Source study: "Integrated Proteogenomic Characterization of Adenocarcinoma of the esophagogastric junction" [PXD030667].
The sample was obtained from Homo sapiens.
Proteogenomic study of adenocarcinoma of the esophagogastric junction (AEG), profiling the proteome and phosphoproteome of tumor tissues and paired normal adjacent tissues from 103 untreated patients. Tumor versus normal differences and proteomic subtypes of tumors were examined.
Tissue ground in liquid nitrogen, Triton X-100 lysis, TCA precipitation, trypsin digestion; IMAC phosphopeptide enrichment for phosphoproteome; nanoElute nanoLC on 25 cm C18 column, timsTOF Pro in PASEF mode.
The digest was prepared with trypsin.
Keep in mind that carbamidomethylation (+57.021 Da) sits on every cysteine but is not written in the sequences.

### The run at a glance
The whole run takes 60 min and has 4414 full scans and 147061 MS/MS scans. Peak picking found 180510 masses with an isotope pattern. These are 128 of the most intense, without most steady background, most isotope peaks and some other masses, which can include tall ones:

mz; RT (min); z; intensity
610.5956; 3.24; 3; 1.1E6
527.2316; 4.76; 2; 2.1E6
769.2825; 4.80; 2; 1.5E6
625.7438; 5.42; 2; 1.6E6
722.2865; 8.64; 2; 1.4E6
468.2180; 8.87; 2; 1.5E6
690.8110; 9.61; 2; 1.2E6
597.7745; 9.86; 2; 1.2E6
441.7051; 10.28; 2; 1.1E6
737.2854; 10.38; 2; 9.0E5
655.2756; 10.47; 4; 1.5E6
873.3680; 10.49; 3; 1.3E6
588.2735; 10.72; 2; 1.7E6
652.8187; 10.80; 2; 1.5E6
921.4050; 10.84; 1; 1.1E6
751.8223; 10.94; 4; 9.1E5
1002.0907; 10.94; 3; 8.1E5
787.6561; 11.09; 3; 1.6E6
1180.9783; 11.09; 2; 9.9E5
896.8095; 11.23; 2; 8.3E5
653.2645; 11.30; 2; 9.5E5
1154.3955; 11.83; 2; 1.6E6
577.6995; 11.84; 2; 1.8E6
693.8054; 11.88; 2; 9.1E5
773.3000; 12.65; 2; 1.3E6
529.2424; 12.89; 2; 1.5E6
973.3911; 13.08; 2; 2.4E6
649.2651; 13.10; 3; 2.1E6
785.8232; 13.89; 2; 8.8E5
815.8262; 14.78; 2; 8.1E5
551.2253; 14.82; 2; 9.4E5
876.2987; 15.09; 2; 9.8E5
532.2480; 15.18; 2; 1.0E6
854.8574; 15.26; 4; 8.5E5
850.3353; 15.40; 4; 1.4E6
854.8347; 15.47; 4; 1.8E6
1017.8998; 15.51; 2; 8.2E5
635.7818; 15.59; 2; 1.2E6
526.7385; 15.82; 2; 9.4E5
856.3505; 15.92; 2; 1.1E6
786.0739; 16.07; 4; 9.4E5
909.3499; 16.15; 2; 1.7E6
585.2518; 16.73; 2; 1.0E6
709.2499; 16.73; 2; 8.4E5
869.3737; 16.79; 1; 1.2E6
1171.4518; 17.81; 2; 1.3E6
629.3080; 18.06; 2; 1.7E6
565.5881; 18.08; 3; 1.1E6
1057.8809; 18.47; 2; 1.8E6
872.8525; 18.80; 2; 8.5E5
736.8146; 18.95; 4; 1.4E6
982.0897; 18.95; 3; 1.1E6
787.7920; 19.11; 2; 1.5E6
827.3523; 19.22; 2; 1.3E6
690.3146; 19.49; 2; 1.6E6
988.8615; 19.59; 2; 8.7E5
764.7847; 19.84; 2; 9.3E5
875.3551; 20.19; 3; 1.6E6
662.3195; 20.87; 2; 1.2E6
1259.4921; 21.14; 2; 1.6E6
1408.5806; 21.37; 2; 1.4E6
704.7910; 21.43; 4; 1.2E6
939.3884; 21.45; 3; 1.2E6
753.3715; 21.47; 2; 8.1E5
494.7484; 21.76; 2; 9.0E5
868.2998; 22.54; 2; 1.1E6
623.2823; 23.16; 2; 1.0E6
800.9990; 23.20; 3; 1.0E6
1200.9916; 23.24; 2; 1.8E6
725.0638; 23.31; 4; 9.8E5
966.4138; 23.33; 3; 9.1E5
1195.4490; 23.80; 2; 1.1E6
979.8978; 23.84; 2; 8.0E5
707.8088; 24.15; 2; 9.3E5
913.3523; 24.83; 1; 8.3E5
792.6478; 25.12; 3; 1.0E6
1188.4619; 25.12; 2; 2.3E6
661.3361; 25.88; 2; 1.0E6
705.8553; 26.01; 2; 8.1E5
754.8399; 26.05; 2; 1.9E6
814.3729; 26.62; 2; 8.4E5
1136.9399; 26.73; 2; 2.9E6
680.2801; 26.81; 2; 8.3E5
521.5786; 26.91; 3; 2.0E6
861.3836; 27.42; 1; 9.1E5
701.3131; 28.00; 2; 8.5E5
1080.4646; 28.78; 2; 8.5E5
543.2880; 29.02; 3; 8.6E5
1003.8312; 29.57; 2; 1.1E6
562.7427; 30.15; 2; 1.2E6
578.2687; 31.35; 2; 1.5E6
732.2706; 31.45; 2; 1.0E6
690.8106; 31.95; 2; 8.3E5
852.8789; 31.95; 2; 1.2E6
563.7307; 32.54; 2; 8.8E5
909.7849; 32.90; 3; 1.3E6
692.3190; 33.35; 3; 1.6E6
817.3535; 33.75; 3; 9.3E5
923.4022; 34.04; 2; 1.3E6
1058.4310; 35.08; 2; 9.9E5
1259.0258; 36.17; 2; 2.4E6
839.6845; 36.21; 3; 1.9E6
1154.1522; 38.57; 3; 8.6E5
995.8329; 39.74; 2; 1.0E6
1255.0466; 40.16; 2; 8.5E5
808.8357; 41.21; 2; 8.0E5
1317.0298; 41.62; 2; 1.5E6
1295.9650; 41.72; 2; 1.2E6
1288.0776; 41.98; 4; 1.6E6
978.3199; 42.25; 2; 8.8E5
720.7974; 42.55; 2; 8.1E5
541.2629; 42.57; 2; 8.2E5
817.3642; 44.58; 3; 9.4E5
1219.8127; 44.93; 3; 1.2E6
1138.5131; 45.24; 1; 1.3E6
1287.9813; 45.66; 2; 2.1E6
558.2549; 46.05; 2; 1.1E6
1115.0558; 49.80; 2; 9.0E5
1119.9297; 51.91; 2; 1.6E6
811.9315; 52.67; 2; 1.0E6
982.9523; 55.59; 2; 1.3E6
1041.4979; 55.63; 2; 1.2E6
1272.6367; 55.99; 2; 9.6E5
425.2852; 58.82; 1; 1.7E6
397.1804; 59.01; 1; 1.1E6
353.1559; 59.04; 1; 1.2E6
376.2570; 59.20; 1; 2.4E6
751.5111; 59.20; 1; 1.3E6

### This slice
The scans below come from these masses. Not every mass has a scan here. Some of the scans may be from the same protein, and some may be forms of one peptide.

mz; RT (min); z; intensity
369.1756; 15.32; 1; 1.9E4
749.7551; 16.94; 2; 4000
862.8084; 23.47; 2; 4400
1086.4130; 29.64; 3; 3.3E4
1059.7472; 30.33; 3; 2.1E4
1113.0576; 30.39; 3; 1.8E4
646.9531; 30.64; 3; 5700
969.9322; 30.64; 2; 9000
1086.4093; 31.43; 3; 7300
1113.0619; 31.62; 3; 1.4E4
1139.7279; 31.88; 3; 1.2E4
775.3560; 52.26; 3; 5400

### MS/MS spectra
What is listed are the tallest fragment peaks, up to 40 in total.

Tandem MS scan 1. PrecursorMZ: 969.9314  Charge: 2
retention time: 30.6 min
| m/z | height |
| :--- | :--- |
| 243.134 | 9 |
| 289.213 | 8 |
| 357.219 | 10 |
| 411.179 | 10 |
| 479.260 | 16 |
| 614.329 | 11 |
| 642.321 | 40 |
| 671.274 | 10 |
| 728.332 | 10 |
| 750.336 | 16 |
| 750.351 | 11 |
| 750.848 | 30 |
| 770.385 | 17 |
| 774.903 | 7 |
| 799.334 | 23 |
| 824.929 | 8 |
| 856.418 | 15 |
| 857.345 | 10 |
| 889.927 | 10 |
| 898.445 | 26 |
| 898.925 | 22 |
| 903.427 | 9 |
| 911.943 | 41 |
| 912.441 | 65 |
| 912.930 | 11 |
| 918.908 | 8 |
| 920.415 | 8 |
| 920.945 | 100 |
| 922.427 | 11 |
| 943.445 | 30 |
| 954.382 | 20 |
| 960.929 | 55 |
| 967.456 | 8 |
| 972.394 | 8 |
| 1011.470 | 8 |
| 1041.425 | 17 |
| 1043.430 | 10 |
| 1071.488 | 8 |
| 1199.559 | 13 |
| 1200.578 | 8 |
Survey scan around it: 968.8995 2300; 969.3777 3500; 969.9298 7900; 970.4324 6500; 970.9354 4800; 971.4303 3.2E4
Labelled peaks: 671.27 y5; 857.35 y7 +GE; 954.38 y8 +P; 1041.43 y9 +S; 799.33 y13++; 243.13 b2 +EL; 479.26 b4 +VH; 642.32 b5 +Y; 770.39 b6 +Q; 898.45 b7 +Q; 357.22 y3-H3PO4; 856.42 y8-H3PO4; 943.45 y9-H3PO4; 1071.49 y10-H3PO4; 1199.56 y11-H3PO4; 750.35 y13-H3PO4++; 967.46 b8-H2O; 614.33 a5; 920.95 precursor-H3PO4++; 960.93 precursor-H2O++
Proposed peptide: ELVHYQQSPGEDTS(+79.97)LR, 90%; or ELVHYQQSPGEDT(+79.97)SLR, 10%
Positional isomers that this scan does not fully resolve.
Source protein: Unconventional myosin-Vb (MYO5B, Q9ULV0)

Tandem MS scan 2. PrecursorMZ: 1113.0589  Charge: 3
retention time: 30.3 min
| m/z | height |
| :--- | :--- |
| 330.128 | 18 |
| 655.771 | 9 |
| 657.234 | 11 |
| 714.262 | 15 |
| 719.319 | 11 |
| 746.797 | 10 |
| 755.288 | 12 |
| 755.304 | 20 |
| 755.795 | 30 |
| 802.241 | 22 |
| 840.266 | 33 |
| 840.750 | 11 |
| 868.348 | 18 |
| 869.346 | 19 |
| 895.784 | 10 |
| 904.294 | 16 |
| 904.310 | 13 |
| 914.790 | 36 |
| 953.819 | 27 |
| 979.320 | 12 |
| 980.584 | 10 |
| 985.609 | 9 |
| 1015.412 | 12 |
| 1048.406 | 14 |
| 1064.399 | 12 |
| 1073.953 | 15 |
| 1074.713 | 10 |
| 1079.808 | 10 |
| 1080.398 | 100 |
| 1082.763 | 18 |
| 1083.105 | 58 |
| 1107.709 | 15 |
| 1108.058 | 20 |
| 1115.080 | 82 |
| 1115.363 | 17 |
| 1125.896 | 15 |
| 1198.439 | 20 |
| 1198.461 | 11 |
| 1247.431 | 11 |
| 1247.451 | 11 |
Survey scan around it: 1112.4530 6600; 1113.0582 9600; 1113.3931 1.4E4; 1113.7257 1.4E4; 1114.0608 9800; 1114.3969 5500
Labelled peaks: 657.23 y4; 714.26 y5 +G; 914.79 y14++; 979.32 y15++ +E; 755.30 b14++; 868.35 b16++ +PE; 1064.40 b19++ +PS(+79.97)Q; 1247.43 y20-NH3++; 746.80 b14-NH3++; 1015.41 b19-H3PO4++; 1080.40 precursor-H3PO4+++; 330.13 internal-EEA
Proposed peptide: CPAPGDTQHSEEAEPEPS(+79.97)QEAES(+79.97)GS(+79.97)WER, 55%; or something else, 45%
Source protein: Mucin-5AC (MUC5AC, P98088), if the peptide is right

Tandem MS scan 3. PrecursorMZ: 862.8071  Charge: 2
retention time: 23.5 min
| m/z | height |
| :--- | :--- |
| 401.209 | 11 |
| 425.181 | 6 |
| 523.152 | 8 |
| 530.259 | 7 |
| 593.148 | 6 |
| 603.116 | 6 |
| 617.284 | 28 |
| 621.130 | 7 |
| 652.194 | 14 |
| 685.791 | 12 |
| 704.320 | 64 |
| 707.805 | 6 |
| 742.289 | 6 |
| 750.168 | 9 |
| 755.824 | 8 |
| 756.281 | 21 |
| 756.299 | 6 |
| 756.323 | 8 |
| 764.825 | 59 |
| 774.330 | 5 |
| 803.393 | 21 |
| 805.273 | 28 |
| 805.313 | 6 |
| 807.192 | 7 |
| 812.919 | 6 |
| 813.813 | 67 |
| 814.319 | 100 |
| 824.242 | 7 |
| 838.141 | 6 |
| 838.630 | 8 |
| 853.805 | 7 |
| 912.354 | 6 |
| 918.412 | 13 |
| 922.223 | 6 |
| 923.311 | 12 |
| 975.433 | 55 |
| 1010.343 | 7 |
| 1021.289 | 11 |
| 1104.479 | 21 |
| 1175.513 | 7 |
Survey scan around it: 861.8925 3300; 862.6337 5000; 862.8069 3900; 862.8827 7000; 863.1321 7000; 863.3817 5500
Labelled peaks: 401.21 y3 +REP; 530.26 y4 +E; 617.28 y5 +S; 704.32 y6 +S; 803.39 y7 +V; 918.41 y8 +D; 975.43 y9 +G; 1104.48 y10 +E; 1175.51 y11 +A; 621.13 b6; 750.17 b7 +E; 807.19 b8 +G; 922.22 b9 +D; 1021.29 b10 +V; 805.27 b15++; 523.15 b6-H3PO4; 603.12 b6-H2O; 652.19 b7-H3PO4; 824.24 b9-H3PO4; 923.31 b10-H3PO4; 1010.34 b11-H3PO4; 756.28 b15-H3PO4++; 813.81 precursor-H3PO4++; 853.81 precursor-H2O++; 814.32 precursor-H3PO4++ isotope
Proposed peptide: S(+79.97)ASS(+79.97)GAEGDVSSEREP, 40%; or S(+79.97)AS(+79.97)SGAEGDVSSEREP, 35%; or SAS(+79.97)S(+79.97)GAEGDVSSEREP, 25%
Positional isomers that this scan does not fully resolve.
Source protein: D-aminoacyl-tRNA deacylase 1 (DTD1, Q8TEA8)

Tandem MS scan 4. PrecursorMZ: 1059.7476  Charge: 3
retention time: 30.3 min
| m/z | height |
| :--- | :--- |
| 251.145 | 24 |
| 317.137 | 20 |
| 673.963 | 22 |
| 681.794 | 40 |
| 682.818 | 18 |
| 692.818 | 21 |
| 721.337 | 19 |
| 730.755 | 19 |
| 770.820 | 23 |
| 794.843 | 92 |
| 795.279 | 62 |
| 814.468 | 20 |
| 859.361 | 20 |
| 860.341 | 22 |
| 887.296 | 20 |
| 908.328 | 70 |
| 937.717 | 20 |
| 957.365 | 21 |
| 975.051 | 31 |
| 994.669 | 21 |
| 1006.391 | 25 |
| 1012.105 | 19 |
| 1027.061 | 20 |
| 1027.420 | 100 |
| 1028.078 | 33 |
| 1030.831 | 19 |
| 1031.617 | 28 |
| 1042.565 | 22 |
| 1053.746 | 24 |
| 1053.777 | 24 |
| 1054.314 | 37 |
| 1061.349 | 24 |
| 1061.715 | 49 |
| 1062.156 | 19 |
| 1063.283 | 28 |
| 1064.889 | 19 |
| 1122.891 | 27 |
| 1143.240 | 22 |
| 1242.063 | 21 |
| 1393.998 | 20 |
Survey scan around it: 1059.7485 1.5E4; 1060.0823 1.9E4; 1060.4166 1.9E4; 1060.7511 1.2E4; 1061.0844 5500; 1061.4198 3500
Labelled peaks: 721.34 y6; 681.79 y12++; 794.84 y14++ +PE; 859.36 y15++ +E; 730.76 b13++; 795.28 b14++ +E; 908.33 b16++ +PE; 1053.75 precursor-H2O+++
Proposed peptide: CPAPGDTQHS(+79.97)EEAEPEPSQEAESGSWER, 40%; or CPAPGDT(+79.97)QHSEEAEPEPSQEAESGSWER, 20%; or something else, 40%
Positional isomers that this scan does not fully resolve.
Source protein: Mucin-5AC (MUC5AC, P98088), if the peptide is right

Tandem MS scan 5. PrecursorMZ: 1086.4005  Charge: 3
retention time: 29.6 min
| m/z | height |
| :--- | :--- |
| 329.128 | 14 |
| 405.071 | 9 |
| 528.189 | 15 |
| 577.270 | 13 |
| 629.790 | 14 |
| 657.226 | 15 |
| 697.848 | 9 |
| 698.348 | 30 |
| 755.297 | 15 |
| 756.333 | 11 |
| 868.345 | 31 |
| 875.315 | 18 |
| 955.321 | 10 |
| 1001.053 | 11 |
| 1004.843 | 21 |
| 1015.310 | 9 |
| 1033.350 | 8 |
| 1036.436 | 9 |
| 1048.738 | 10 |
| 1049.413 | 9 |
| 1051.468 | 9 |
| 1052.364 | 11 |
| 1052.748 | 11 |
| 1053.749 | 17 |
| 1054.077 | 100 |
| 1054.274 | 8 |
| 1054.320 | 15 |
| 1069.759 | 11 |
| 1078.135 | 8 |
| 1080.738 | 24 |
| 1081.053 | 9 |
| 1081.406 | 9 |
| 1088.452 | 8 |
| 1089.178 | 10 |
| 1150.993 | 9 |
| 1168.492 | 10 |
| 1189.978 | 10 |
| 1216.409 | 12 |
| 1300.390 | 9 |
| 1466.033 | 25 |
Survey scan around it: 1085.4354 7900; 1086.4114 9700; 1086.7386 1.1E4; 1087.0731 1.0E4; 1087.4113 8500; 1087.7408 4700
Labelled peaks: 577.27 y4; 329.13 b3 +CPA; 755.30 b14++; 868.35 b16++ +PE; 1053.75 precursor-H3PO4+++; 1080.74 precursor-NH3+++
Proposed peptide: CPAPGDTQHSEEAEPEPS(+79.97)QEAES(+79.97)GSWER, 40%; or CPAPGDTQHSEEAEPEPSQEAES(+79.97)GS(+79.97)WER, 10%; or CPAPGDTQHSEEAEPEPS(+79.97)QEAESGS(+79.97)WER, 5%; or something else, 45%
Positional isomers that this scan does not fully resolve.
Source protein: Mucin-5AC (MUC5AC, P98088), if the peptide is right

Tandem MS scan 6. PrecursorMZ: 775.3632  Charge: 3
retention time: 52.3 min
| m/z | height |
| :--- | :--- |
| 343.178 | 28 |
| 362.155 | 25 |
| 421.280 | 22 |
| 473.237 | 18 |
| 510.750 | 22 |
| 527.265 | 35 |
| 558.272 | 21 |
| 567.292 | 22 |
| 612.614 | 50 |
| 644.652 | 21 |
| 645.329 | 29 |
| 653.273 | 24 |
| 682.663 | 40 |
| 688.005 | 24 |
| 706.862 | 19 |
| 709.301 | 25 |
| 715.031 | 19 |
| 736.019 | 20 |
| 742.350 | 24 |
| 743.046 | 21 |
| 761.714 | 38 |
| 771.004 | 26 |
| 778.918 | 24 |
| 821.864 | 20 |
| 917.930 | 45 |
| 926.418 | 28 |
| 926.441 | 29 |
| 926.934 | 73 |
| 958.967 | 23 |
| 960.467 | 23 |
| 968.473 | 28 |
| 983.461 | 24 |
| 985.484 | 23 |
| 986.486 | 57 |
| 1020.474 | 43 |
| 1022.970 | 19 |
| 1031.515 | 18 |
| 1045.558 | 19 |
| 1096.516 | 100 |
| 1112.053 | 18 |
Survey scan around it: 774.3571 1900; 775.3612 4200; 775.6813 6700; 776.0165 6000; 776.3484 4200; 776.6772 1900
Labelled peaks: 1020.47 y9; 510.75 y9++; 960.47 b18++
Proposed peptide: YAMRYFATVGGSASETNIEEK, 30%; or something else, 70%
Source protein: Unconventional myosin-Vb (MYO5B, Q9ULV0), if the peptide is right

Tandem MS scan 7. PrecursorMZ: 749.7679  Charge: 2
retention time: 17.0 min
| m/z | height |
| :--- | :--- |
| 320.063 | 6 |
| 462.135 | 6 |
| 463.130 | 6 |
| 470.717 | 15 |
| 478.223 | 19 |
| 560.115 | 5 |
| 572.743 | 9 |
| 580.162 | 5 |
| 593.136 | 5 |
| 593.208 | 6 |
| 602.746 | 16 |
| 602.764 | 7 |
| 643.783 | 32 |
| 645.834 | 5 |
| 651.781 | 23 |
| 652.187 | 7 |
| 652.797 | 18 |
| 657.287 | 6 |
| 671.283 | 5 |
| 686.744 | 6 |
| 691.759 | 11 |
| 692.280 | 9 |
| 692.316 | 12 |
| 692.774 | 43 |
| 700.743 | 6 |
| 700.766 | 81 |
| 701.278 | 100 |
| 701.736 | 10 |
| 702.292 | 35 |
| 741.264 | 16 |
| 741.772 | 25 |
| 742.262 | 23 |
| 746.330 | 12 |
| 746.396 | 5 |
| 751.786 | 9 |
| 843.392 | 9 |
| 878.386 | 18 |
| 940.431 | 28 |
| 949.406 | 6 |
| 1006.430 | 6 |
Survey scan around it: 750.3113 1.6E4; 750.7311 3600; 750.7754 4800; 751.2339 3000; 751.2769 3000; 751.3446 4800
Labelled peaks: 478.22 y4; 692.32 y6 +DV; 878.39 y8 +EG; 949.41 y9 +A; 1006.43 y10 +G; 652.19 b7-H3PO4; 700.77 precursor-H3PO4++
Proposed peptide: S(+79.97)AS(+79.97)SGAEGDVSSER, 35%; or S(+79.97)ASS(+79.97)GAEGDVSSER, 35%; or SAS(+79.97)S(+79.97)GAEGDVSSER, 20%
Positional isomers that this scan does not fully resolve.
Source protein: D-aminoacyl-tRNA deacylase 1 (DTD1, Q8TEA8)

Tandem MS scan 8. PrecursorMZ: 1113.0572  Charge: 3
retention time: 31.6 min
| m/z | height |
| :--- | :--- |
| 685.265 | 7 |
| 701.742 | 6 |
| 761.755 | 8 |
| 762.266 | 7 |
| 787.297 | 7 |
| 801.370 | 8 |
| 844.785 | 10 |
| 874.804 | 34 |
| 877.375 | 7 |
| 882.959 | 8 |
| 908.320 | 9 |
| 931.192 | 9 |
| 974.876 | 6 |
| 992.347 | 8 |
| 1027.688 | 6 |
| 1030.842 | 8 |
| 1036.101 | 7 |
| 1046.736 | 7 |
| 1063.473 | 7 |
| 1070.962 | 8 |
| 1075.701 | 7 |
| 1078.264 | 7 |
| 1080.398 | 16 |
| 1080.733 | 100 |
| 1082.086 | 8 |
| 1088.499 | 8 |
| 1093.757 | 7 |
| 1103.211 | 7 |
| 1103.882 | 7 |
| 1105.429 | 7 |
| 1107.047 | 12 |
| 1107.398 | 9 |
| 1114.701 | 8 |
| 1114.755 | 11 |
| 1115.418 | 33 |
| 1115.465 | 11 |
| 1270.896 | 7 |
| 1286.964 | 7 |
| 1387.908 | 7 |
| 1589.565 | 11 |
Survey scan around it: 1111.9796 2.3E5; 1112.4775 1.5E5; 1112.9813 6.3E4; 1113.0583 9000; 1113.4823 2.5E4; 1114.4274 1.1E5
Labelled peaks: 761.76 y12++; 874.80 y14++ +PE; 1103.88 y18++; 908.32 b16++; 1030.84 y17-NH3++; 1080.40 precursor-H3PO4+++; 1107.05 precursor-H2O+++
Proposed peptide: CPAPGDTQHS(+79.97)EEAEPEPSQEAES(+79.97)GS(+79.97)WER, 15%; or CPAPGDT(+79.97)QHSEEAEPEPSQEAES(+79.97)GS(+79.97)WER, 10%; or CPAPGDTQHS(+79.97)EEAEPEPS(+79.97)QEAES(+79.97)GSWER, 10%; or CPAPGDTQHS(+79.97)EEAEPEPS(+79.97)QEAESGS(+79.97)WER, 10%; or something else, 55%
Positional isomers that this scan does not fully resolve.
Source protein: Mucin-5AC (MUC5AC, P98088), if the peptide is right

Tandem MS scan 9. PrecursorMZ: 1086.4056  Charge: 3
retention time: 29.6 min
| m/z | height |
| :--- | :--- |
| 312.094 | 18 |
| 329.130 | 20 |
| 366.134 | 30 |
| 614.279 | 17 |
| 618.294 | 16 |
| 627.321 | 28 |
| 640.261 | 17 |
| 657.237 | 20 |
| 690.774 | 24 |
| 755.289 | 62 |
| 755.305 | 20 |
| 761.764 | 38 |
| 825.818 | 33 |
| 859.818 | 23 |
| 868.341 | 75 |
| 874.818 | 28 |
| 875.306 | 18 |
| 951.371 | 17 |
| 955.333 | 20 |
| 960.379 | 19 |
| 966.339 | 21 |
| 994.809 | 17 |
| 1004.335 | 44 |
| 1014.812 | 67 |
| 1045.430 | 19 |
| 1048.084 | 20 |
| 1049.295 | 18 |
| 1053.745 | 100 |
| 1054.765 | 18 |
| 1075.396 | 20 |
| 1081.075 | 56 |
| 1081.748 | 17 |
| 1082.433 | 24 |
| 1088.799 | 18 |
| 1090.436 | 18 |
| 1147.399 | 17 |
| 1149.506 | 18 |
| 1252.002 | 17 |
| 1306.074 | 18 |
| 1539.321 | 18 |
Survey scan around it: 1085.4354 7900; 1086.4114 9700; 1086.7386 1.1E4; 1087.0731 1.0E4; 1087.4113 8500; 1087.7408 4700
Labelled peaks: 657.24 y4; 761.76 y12++; 874.82 y14++ +PE; 1147.40 y19++; 329.13 b3 +CPA; 690.77 b13++; 755.31 b14++ +E; 868.34 b16++ +PE; 960.38 b18++ +PS; 825.82 y14-H3PO4++; 966.34 y16-NH3++; 859.82 b16-NH3++; 951.37 b18-H2O++; 1252.00 b24-H3PO4++; 1053.75 precursor-H3PO4+++
Proposed peptide: CPAPGDTQHSEEAEPEPSQEAES(+79.97)GS(+79.97)WER, 65%; or CPAPGDTQHSEEAEPEPS(+79.97)QEAESGS(+79.97)WER, 15%; or CPAPGDTQHSEEAEPEPS(+79.97)QEAES(+79.97)GSWER, 10%
Positional isomers that this scan does not fully resolve.
Source protein: Mucin-5AC (MUC5AC, P98088)

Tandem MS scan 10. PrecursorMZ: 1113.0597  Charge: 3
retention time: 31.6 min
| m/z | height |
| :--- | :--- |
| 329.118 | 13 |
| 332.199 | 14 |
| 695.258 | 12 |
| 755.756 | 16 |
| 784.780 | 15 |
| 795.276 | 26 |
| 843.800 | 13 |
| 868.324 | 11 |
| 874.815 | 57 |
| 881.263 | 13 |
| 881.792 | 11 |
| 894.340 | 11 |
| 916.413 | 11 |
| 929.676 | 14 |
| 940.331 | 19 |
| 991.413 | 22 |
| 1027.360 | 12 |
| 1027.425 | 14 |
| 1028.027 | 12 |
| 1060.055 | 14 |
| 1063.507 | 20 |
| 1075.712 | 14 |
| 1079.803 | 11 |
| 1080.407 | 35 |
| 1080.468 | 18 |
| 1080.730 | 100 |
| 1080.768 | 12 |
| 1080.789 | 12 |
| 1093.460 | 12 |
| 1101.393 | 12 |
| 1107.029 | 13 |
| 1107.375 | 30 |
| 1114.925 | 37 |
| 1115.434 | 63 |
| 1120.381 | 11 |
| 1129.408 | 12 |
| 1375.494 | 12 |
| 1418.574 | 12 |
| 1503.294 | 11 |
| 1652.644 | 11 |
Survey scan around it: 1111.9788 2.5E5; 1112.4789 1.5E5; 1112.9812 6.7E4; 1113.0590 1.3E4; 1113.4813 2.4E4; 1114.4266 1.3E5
Labelled peaks: 329.12 y4++; 881.26 y6 +S(+79.97)G; 874.82 y14++; 1027.36 y26+++; 795.28 b14++; 843.80 b15++ +P; 1120.38 b20-NH3++; 1115.43 b21-H3PO4++; 1375.49 b25-H3PO4++; 1080.41 precursor-H3PO4+++; 1107.03 precursor-H2O+++; 1107.38 precursor-NH3+++
Proposed peptide: CPAPGDTQHS(+79.97)EEAEPEPSQEAES(+79.97)GS(+79.97)WER, 25%; or CPAPGDT(+79.97)QHSEEAEPEPSQEAES(+79.97)GS(+79.97)WER, 15%; or CPAPGDTQHS(+79.97)EEAEPEPS(+79.97)QEAES(+79.97)GSWER, 5%; or something else, 55%
Positional isomers that this scan does not fully resolve.
Source protein: Mucin-5AC (MUC5AC, P98088), if the peptide is right

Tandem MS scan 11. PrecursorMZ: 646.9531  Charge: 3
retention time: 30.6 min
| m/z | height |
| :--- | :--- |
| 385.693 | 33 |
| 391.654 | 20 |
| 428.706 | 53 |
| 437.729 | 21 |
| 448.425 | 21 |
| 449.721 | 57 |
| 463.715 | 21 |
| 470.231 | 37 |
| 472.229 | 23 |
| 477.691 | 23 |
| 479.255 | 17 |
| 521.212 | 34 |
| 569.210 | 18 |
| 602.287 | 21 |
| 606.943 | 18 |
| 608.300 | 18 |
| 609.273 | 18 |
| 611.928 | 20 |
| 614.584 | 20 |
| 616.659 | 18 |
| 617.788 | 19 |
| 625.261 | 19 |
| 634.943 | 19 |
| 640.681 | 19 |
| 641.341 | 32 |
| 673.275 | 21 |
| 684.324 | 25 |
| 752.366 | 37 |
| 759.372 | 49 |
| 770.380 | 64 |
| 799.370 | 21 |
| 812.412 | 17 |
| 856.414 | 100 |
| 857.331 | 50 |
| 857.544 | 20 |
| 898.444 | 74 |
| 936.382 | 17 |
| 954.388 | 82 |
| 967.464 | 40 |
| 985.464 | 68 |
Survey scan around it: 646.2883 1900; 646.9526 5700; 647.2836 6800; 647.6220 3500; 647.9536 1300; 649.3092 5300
Same neutral mass as scan 1, at another charge and at about the same time. A modification may sit on another residue here, which would move the fragments between the two sites. The peaks in common include that scan's b4, b6, b7, y7 and y8.
Labelled peaks: 857.33 y7; 954.39 y8 +P; 477.69 y8++; 521.21 y9++ +S; 479.26 b4; 770.38 b6 +YQ; 385.69 b6++; 898.44 b7 +Q; 449.72 b7++; 985.46 b8 +S; 391.65 y6-H2O++; 759.37 y7-H3PO4; 856.41 y8-H3PO4; 936.38 y8-H2O; 428.71 y8-H3PO4++; 472.23 y9-H3PO4++; 752.37 b6-H2O; 967.46 b8-H2O
Proposed peptide: ELVHYQQSPGEDT(+79.97)SLR, 55%; or ELVHYQQSPGEDTS(+79.97)LR, 30%
Positional isomers that this scan does not fully resolve.
Source protein: Unconventional myosin-Vb (MYO5B, Q9ULV0)

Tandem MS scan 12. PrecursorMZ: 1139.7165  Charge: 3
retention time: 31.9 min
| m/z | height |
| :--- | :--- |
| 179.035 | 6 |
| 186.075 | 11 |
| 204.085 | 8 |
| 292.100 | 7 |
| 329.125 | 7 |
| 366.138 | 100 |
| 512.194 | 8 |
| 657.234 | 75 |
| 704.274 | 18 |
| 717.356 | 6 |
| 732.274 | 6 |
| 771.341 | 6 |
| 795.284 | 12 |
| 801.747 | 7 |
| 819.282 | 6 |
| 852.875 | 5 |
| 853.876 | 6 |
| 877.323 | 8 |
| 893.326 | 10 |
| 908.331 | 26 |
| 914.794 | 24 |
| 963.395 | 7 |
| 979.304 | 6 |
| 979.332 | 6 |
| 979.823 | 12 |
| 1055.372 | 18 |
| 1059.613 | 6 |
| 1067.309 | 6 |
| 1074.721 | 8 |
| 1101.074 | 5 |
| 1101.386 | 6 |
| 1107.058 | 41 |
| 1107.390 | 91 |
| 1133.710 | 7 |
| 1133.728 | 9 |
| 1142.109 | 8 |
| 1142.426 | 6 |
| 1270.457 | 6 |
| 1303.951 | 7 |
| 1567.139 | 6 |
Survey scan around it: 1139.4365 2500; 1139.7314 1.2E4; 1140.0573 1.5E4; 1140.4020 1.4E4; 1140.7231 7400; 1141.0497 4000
Labelled peaks: 657.23 y4; 801.75 y12++; 914.79 y14++ +PE; 979.33 y15++ +E; 329.13 b3 +CPA; 795.28 b14++; 908.33 b16++ +PE; 1107.06 precursor-H3PO4+++; 1133.71 precursor-H2O+++; 1107.39 precursor-H3PO4+++ isotope
Proposed peptide: CPAPGDTQHS(+79.97)EEAEPEPS(+79.97)QEAES(+79.97)GS(+79.97)WER, 30%; or CPAPGDT(+79.97)QHSEEAEPEPS(+79.97)QEAES(+79.97)GS(+79.97)WER, 20%; or something else, 50%
Positional isomers that this scan does not fully resolve.
Source protein: Mucin-5AC (MUC5AC, P98088), if the peptide is right

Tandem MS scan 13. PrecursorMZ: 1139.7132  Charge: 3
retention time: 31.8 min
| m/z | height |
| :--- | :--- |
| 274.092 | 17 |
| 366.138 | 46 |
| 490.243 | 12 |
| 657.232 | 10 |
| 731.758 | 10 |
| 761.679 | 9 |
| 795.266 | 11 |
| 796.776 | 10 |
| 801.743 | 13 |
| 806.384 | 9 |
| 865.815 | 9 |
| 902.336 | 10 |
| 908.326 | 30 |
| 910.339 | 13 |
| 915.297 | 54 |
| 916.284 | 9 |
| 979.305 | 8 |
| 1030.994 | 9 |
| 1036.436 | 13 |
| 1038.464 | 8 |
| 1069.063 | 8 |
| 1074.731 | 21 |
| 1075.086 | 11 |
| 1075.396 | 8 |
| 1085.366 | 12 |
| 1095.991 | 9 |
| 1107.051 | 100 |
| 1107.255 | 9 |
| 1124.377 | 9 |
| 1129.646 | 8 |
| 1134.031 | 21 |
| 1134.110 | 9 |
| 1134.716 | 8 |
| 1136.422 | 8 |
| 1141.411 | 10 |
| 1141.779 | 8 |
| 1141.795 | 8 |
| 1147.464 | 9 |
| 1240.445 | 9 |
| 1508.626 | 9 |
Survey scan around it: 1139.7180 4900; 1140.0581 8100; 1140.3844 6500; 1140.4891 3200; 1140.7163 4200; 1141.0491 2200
Labelled peaks: 490.24 y3 +WER; 657.23 y4 +S(+79.97); 801.74 y12++; 979.31 y15++ +EPE; 795.27 b14++; 908.33 b16++ +PE; 1240.45 y10-H3PO4; 865.82 y14-H3PO4++; 1107.05 precursor-H3PO4+++; 1134.03 precursor-NH3+++
Proposed peptide: CPAPGDTQHS(+79.97)EEAEPEPS(+79.97)QEAES(+79.97)GS(+79.97)WER, 30%; or CPAPGDT(+79.97)QHSEEAEPEPS(+79.97)QEAES(+79.97)GS(+79.97)WER, 15%; or something else, 55%
Positional isomers that this scan does not fully resolve.
Source protein: Mucin-5AC (MUC5AC, P98088), if the peptide is right

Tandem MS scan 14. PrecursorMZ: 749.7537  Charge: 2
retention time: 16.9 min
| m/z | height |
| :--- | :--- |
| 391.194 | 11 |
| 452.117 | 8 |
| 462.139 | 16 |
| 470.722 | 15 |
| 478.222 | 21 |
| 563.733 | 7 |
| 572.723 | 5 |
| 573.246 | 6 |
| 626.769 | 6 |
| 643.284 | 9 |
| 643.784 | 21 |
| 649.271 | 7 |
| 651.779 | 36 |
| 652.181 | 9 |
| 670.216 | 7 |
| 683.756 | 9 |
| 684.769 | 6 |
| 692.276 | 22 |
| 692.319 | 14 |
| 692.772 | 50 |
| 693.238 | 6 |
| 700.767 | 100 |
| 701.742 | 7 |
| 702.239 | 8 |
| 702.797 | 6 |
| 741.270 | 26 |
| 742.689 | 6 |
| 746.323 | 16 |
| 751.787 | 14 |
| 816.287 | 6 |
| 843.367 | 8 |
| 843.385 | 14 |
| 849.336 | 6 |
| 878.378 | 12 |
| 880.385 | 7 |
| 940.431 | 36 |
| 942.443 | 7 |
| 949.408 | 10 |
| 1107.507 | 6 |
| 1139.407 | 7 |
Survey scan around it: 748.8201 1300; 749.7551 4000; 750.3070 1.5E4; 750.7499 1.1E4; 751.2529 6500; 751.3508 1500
Labelled peaks: 391.19 y3 +SER; 478.22 y4 +S; 692.32 y6 +DV; 878.38 y8 +EG; 949.41 y9 +A; 452.12 b5-H3PO4; 652.18 b7-H3PO4; 700.77 precursor-H3PO4++
Proposed peptide: SAS(+79.97)S(+79.97)GAEGDVSSER, 30%; or S(+79.97)AS(+79.97)SGAEGDVSSER, 30%; or S(+79.97)ASS(+79.97)GAEGDVSSER, 30%
Positional isomers that this scan does not fully resolve.
Source protein: D-aminoacyl-tRNA deacylase 1 (DTD1, Q8TEA8)

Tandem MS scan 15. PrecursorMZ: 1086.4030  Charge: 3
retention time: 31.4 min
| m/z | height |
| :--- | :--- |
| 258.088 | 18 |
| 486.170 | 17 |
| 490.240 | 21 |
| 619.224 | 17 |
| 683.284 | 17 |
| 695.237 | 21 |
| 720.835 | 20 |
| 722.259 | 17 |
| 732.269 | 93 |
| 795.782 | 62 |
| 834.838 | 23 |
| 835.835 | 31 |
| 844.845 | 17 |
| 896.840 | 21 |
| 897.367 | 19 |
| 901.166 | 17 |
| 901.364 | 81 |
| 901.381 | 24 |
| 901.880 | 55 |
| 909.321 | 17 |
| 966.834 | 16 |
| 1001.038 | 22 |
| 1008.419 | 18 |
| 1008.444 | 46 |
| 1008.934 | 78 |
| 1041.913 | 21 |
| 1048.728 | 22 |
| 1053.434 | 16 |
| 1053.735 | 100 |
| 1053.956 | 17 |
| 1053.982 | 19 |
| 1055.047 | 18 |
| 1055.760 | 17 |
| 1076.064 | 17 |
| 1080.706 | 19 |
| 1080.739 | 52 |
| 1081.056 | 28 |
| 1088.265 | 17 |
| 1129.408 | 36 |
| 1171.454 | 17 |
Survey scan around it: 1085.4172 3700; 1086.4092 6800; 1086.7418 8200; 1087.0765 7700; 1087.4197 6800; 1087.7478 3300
Labelled peaks: 490.24 y3 +WER; 834.84 y14++; 258.09 b2 +CP; 695.24 b12++; 722.26 b13-NH3++; 1053.74 precursor-H3PO4+++; 1080.74 precursor-NH3+++
Proposed peptide: CPAPGDTQHS(+79.97)EEAEPEPSQEAES(+79.97)GSWER, 25%; or CPAPGDT(+79.97)QHSEEAEPEPSQEAES(+79.97)GSWER, 10%; or CPAPGDTQHS(+79.97)EEAEPEPSQEAESGS(+79.97)WER, 5%; or CPAPGDTQHSEEAEPEPS(+79.97)QEAES(+79.97)GSWER, 5%; or something else, 55%
Positional isomers that this scan does not fully resolve.
Source protein: Mucin-5AC (MUC5AC, P98088), if the peptide is right

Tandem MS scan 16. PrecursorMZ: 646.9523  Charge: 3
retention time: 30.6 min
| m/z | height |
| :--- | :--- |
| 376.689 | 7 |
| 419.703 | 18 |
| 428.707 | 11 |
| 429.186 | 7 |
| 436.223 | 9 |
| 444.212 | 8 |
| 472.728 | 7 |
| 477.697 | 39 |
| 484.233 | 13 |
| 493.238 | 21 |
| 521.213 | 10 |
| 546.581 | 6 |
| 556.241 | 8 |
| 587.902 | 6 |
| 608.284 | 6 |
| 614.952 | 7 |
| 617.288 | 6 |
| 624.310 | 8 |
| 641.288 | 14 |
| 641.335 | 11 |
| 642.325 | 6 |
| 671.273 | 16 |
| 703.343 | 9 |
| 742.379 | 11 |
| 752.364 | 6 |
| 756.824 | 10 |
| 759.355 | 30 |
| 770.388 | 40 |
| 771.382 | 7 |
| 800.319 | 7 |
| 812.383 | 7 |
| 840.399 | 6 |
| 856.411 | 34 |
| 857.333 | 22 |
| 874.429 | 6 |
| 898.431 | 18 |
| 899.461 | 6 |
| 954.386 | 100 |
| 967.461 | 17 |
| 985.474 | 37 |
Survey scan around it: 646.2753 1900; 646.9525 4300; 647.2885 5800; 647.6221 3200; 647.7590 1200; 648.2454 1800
The same neutral mass as scan 1, in a different charge state and at about the same time. Recurring here: that scan's b5, b6, b7, y5, y7 and y8.
Labelled peaks: 556.24 y4; 671.27 y5 +D; 800.32 y6 +E; 857.33 y7 +G; 954.39 y8 +P; 477.70 y8++; 521.21 y9++ +S; 642.33 b5; 770.39 b6 +Q; 898.43 b7 +Q; 985.47 b8 +S; 493.24 b8++; 759.36 y7-H3PO4; 856.41 y8-H3PO4; 428.71 y8-H3PO4++; 624.31 b5-H2O; 752.36 b6-H2O; 376.69 b6-H2O++; 967.46 b8-H2O; 484.23 b8-H2O++; 742.38 a6; 641.29 precursor-NH3+++; 429.19 internal-HYQ
Proposed peptide: ELVHYQQSPGEDTS(+79.97)LR, 65%; or ELVHYQQSPGEDT(+79.97)SLR, 35%
Positional isomers that this scan does not fully resolve.
Source protein: Unconventional myosin-Vb (MYO5B, Q9ULV0)

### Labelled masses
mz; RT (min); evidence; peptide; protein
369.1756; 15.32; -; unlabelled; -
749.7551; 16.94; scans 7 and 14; S(+79.97)AS(+79.97)SGAEGDVSSER (site uncertain); DTD1
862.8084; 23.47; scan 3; S(+79.97)ASS(+79.97)GAEGDVSSEREP (site uncertain); DTD1
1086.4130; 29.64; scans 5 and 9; CPAPGDTQHSEEAEPEPSQEAES(+79.97)GS(+79.97)WER (site uncertain); MUC5AC
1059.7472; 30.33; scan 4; CPAPGDTQHS(+79.97)EEAEPEPSQEAESGSWER (only a guess); MUC5AC, if the peptide is right
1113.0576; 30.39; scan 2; CPAPGDTQHSEEAEPEPS(+79.97)QEAES(+79.97)GS(+79.97)WER (uncertain); MUC5AC, if the peptide is right
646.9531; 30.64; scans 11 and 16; ELVHYQQSPGEDTS(+79.97)LR (site uncertain); MYO5B
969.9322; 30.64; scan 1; ELVHYQQSPGEDTS(+79.97)LR (site uncertain); MYO5B
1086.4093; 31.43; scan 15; CPAPGDTQHS(+79.97)EEAEPEPSQEAES(+79.97)GSWER (only a guess); MUC5AC, if the peptide is right
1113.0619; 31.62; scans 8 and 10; CPAPGDTQHS(+79.97)EEAEPEPSQEAES(+79.97)GS(+79.97)WER (only a guess); MUC5AC, if the peptide is right
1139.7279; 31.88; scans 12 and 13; CPAPGDTQHS(+79.97)EEAEPEPS(+79.97)QEAES(+79.97)GS(+79.97)WER (only a guess); MUC5AC, if the peptide is right
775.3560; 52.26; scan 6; YAMRYFATVGGSASETNIEEK (only a guess); MYO5B, if the peptide is right

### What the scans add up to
- Scans 3, 7 and 14: 2 peptides of D-aminoacyl-tRNA deacylase 1 (DTD1, Q8TEA8). These scans cover residues 194-209 of its 209 residues.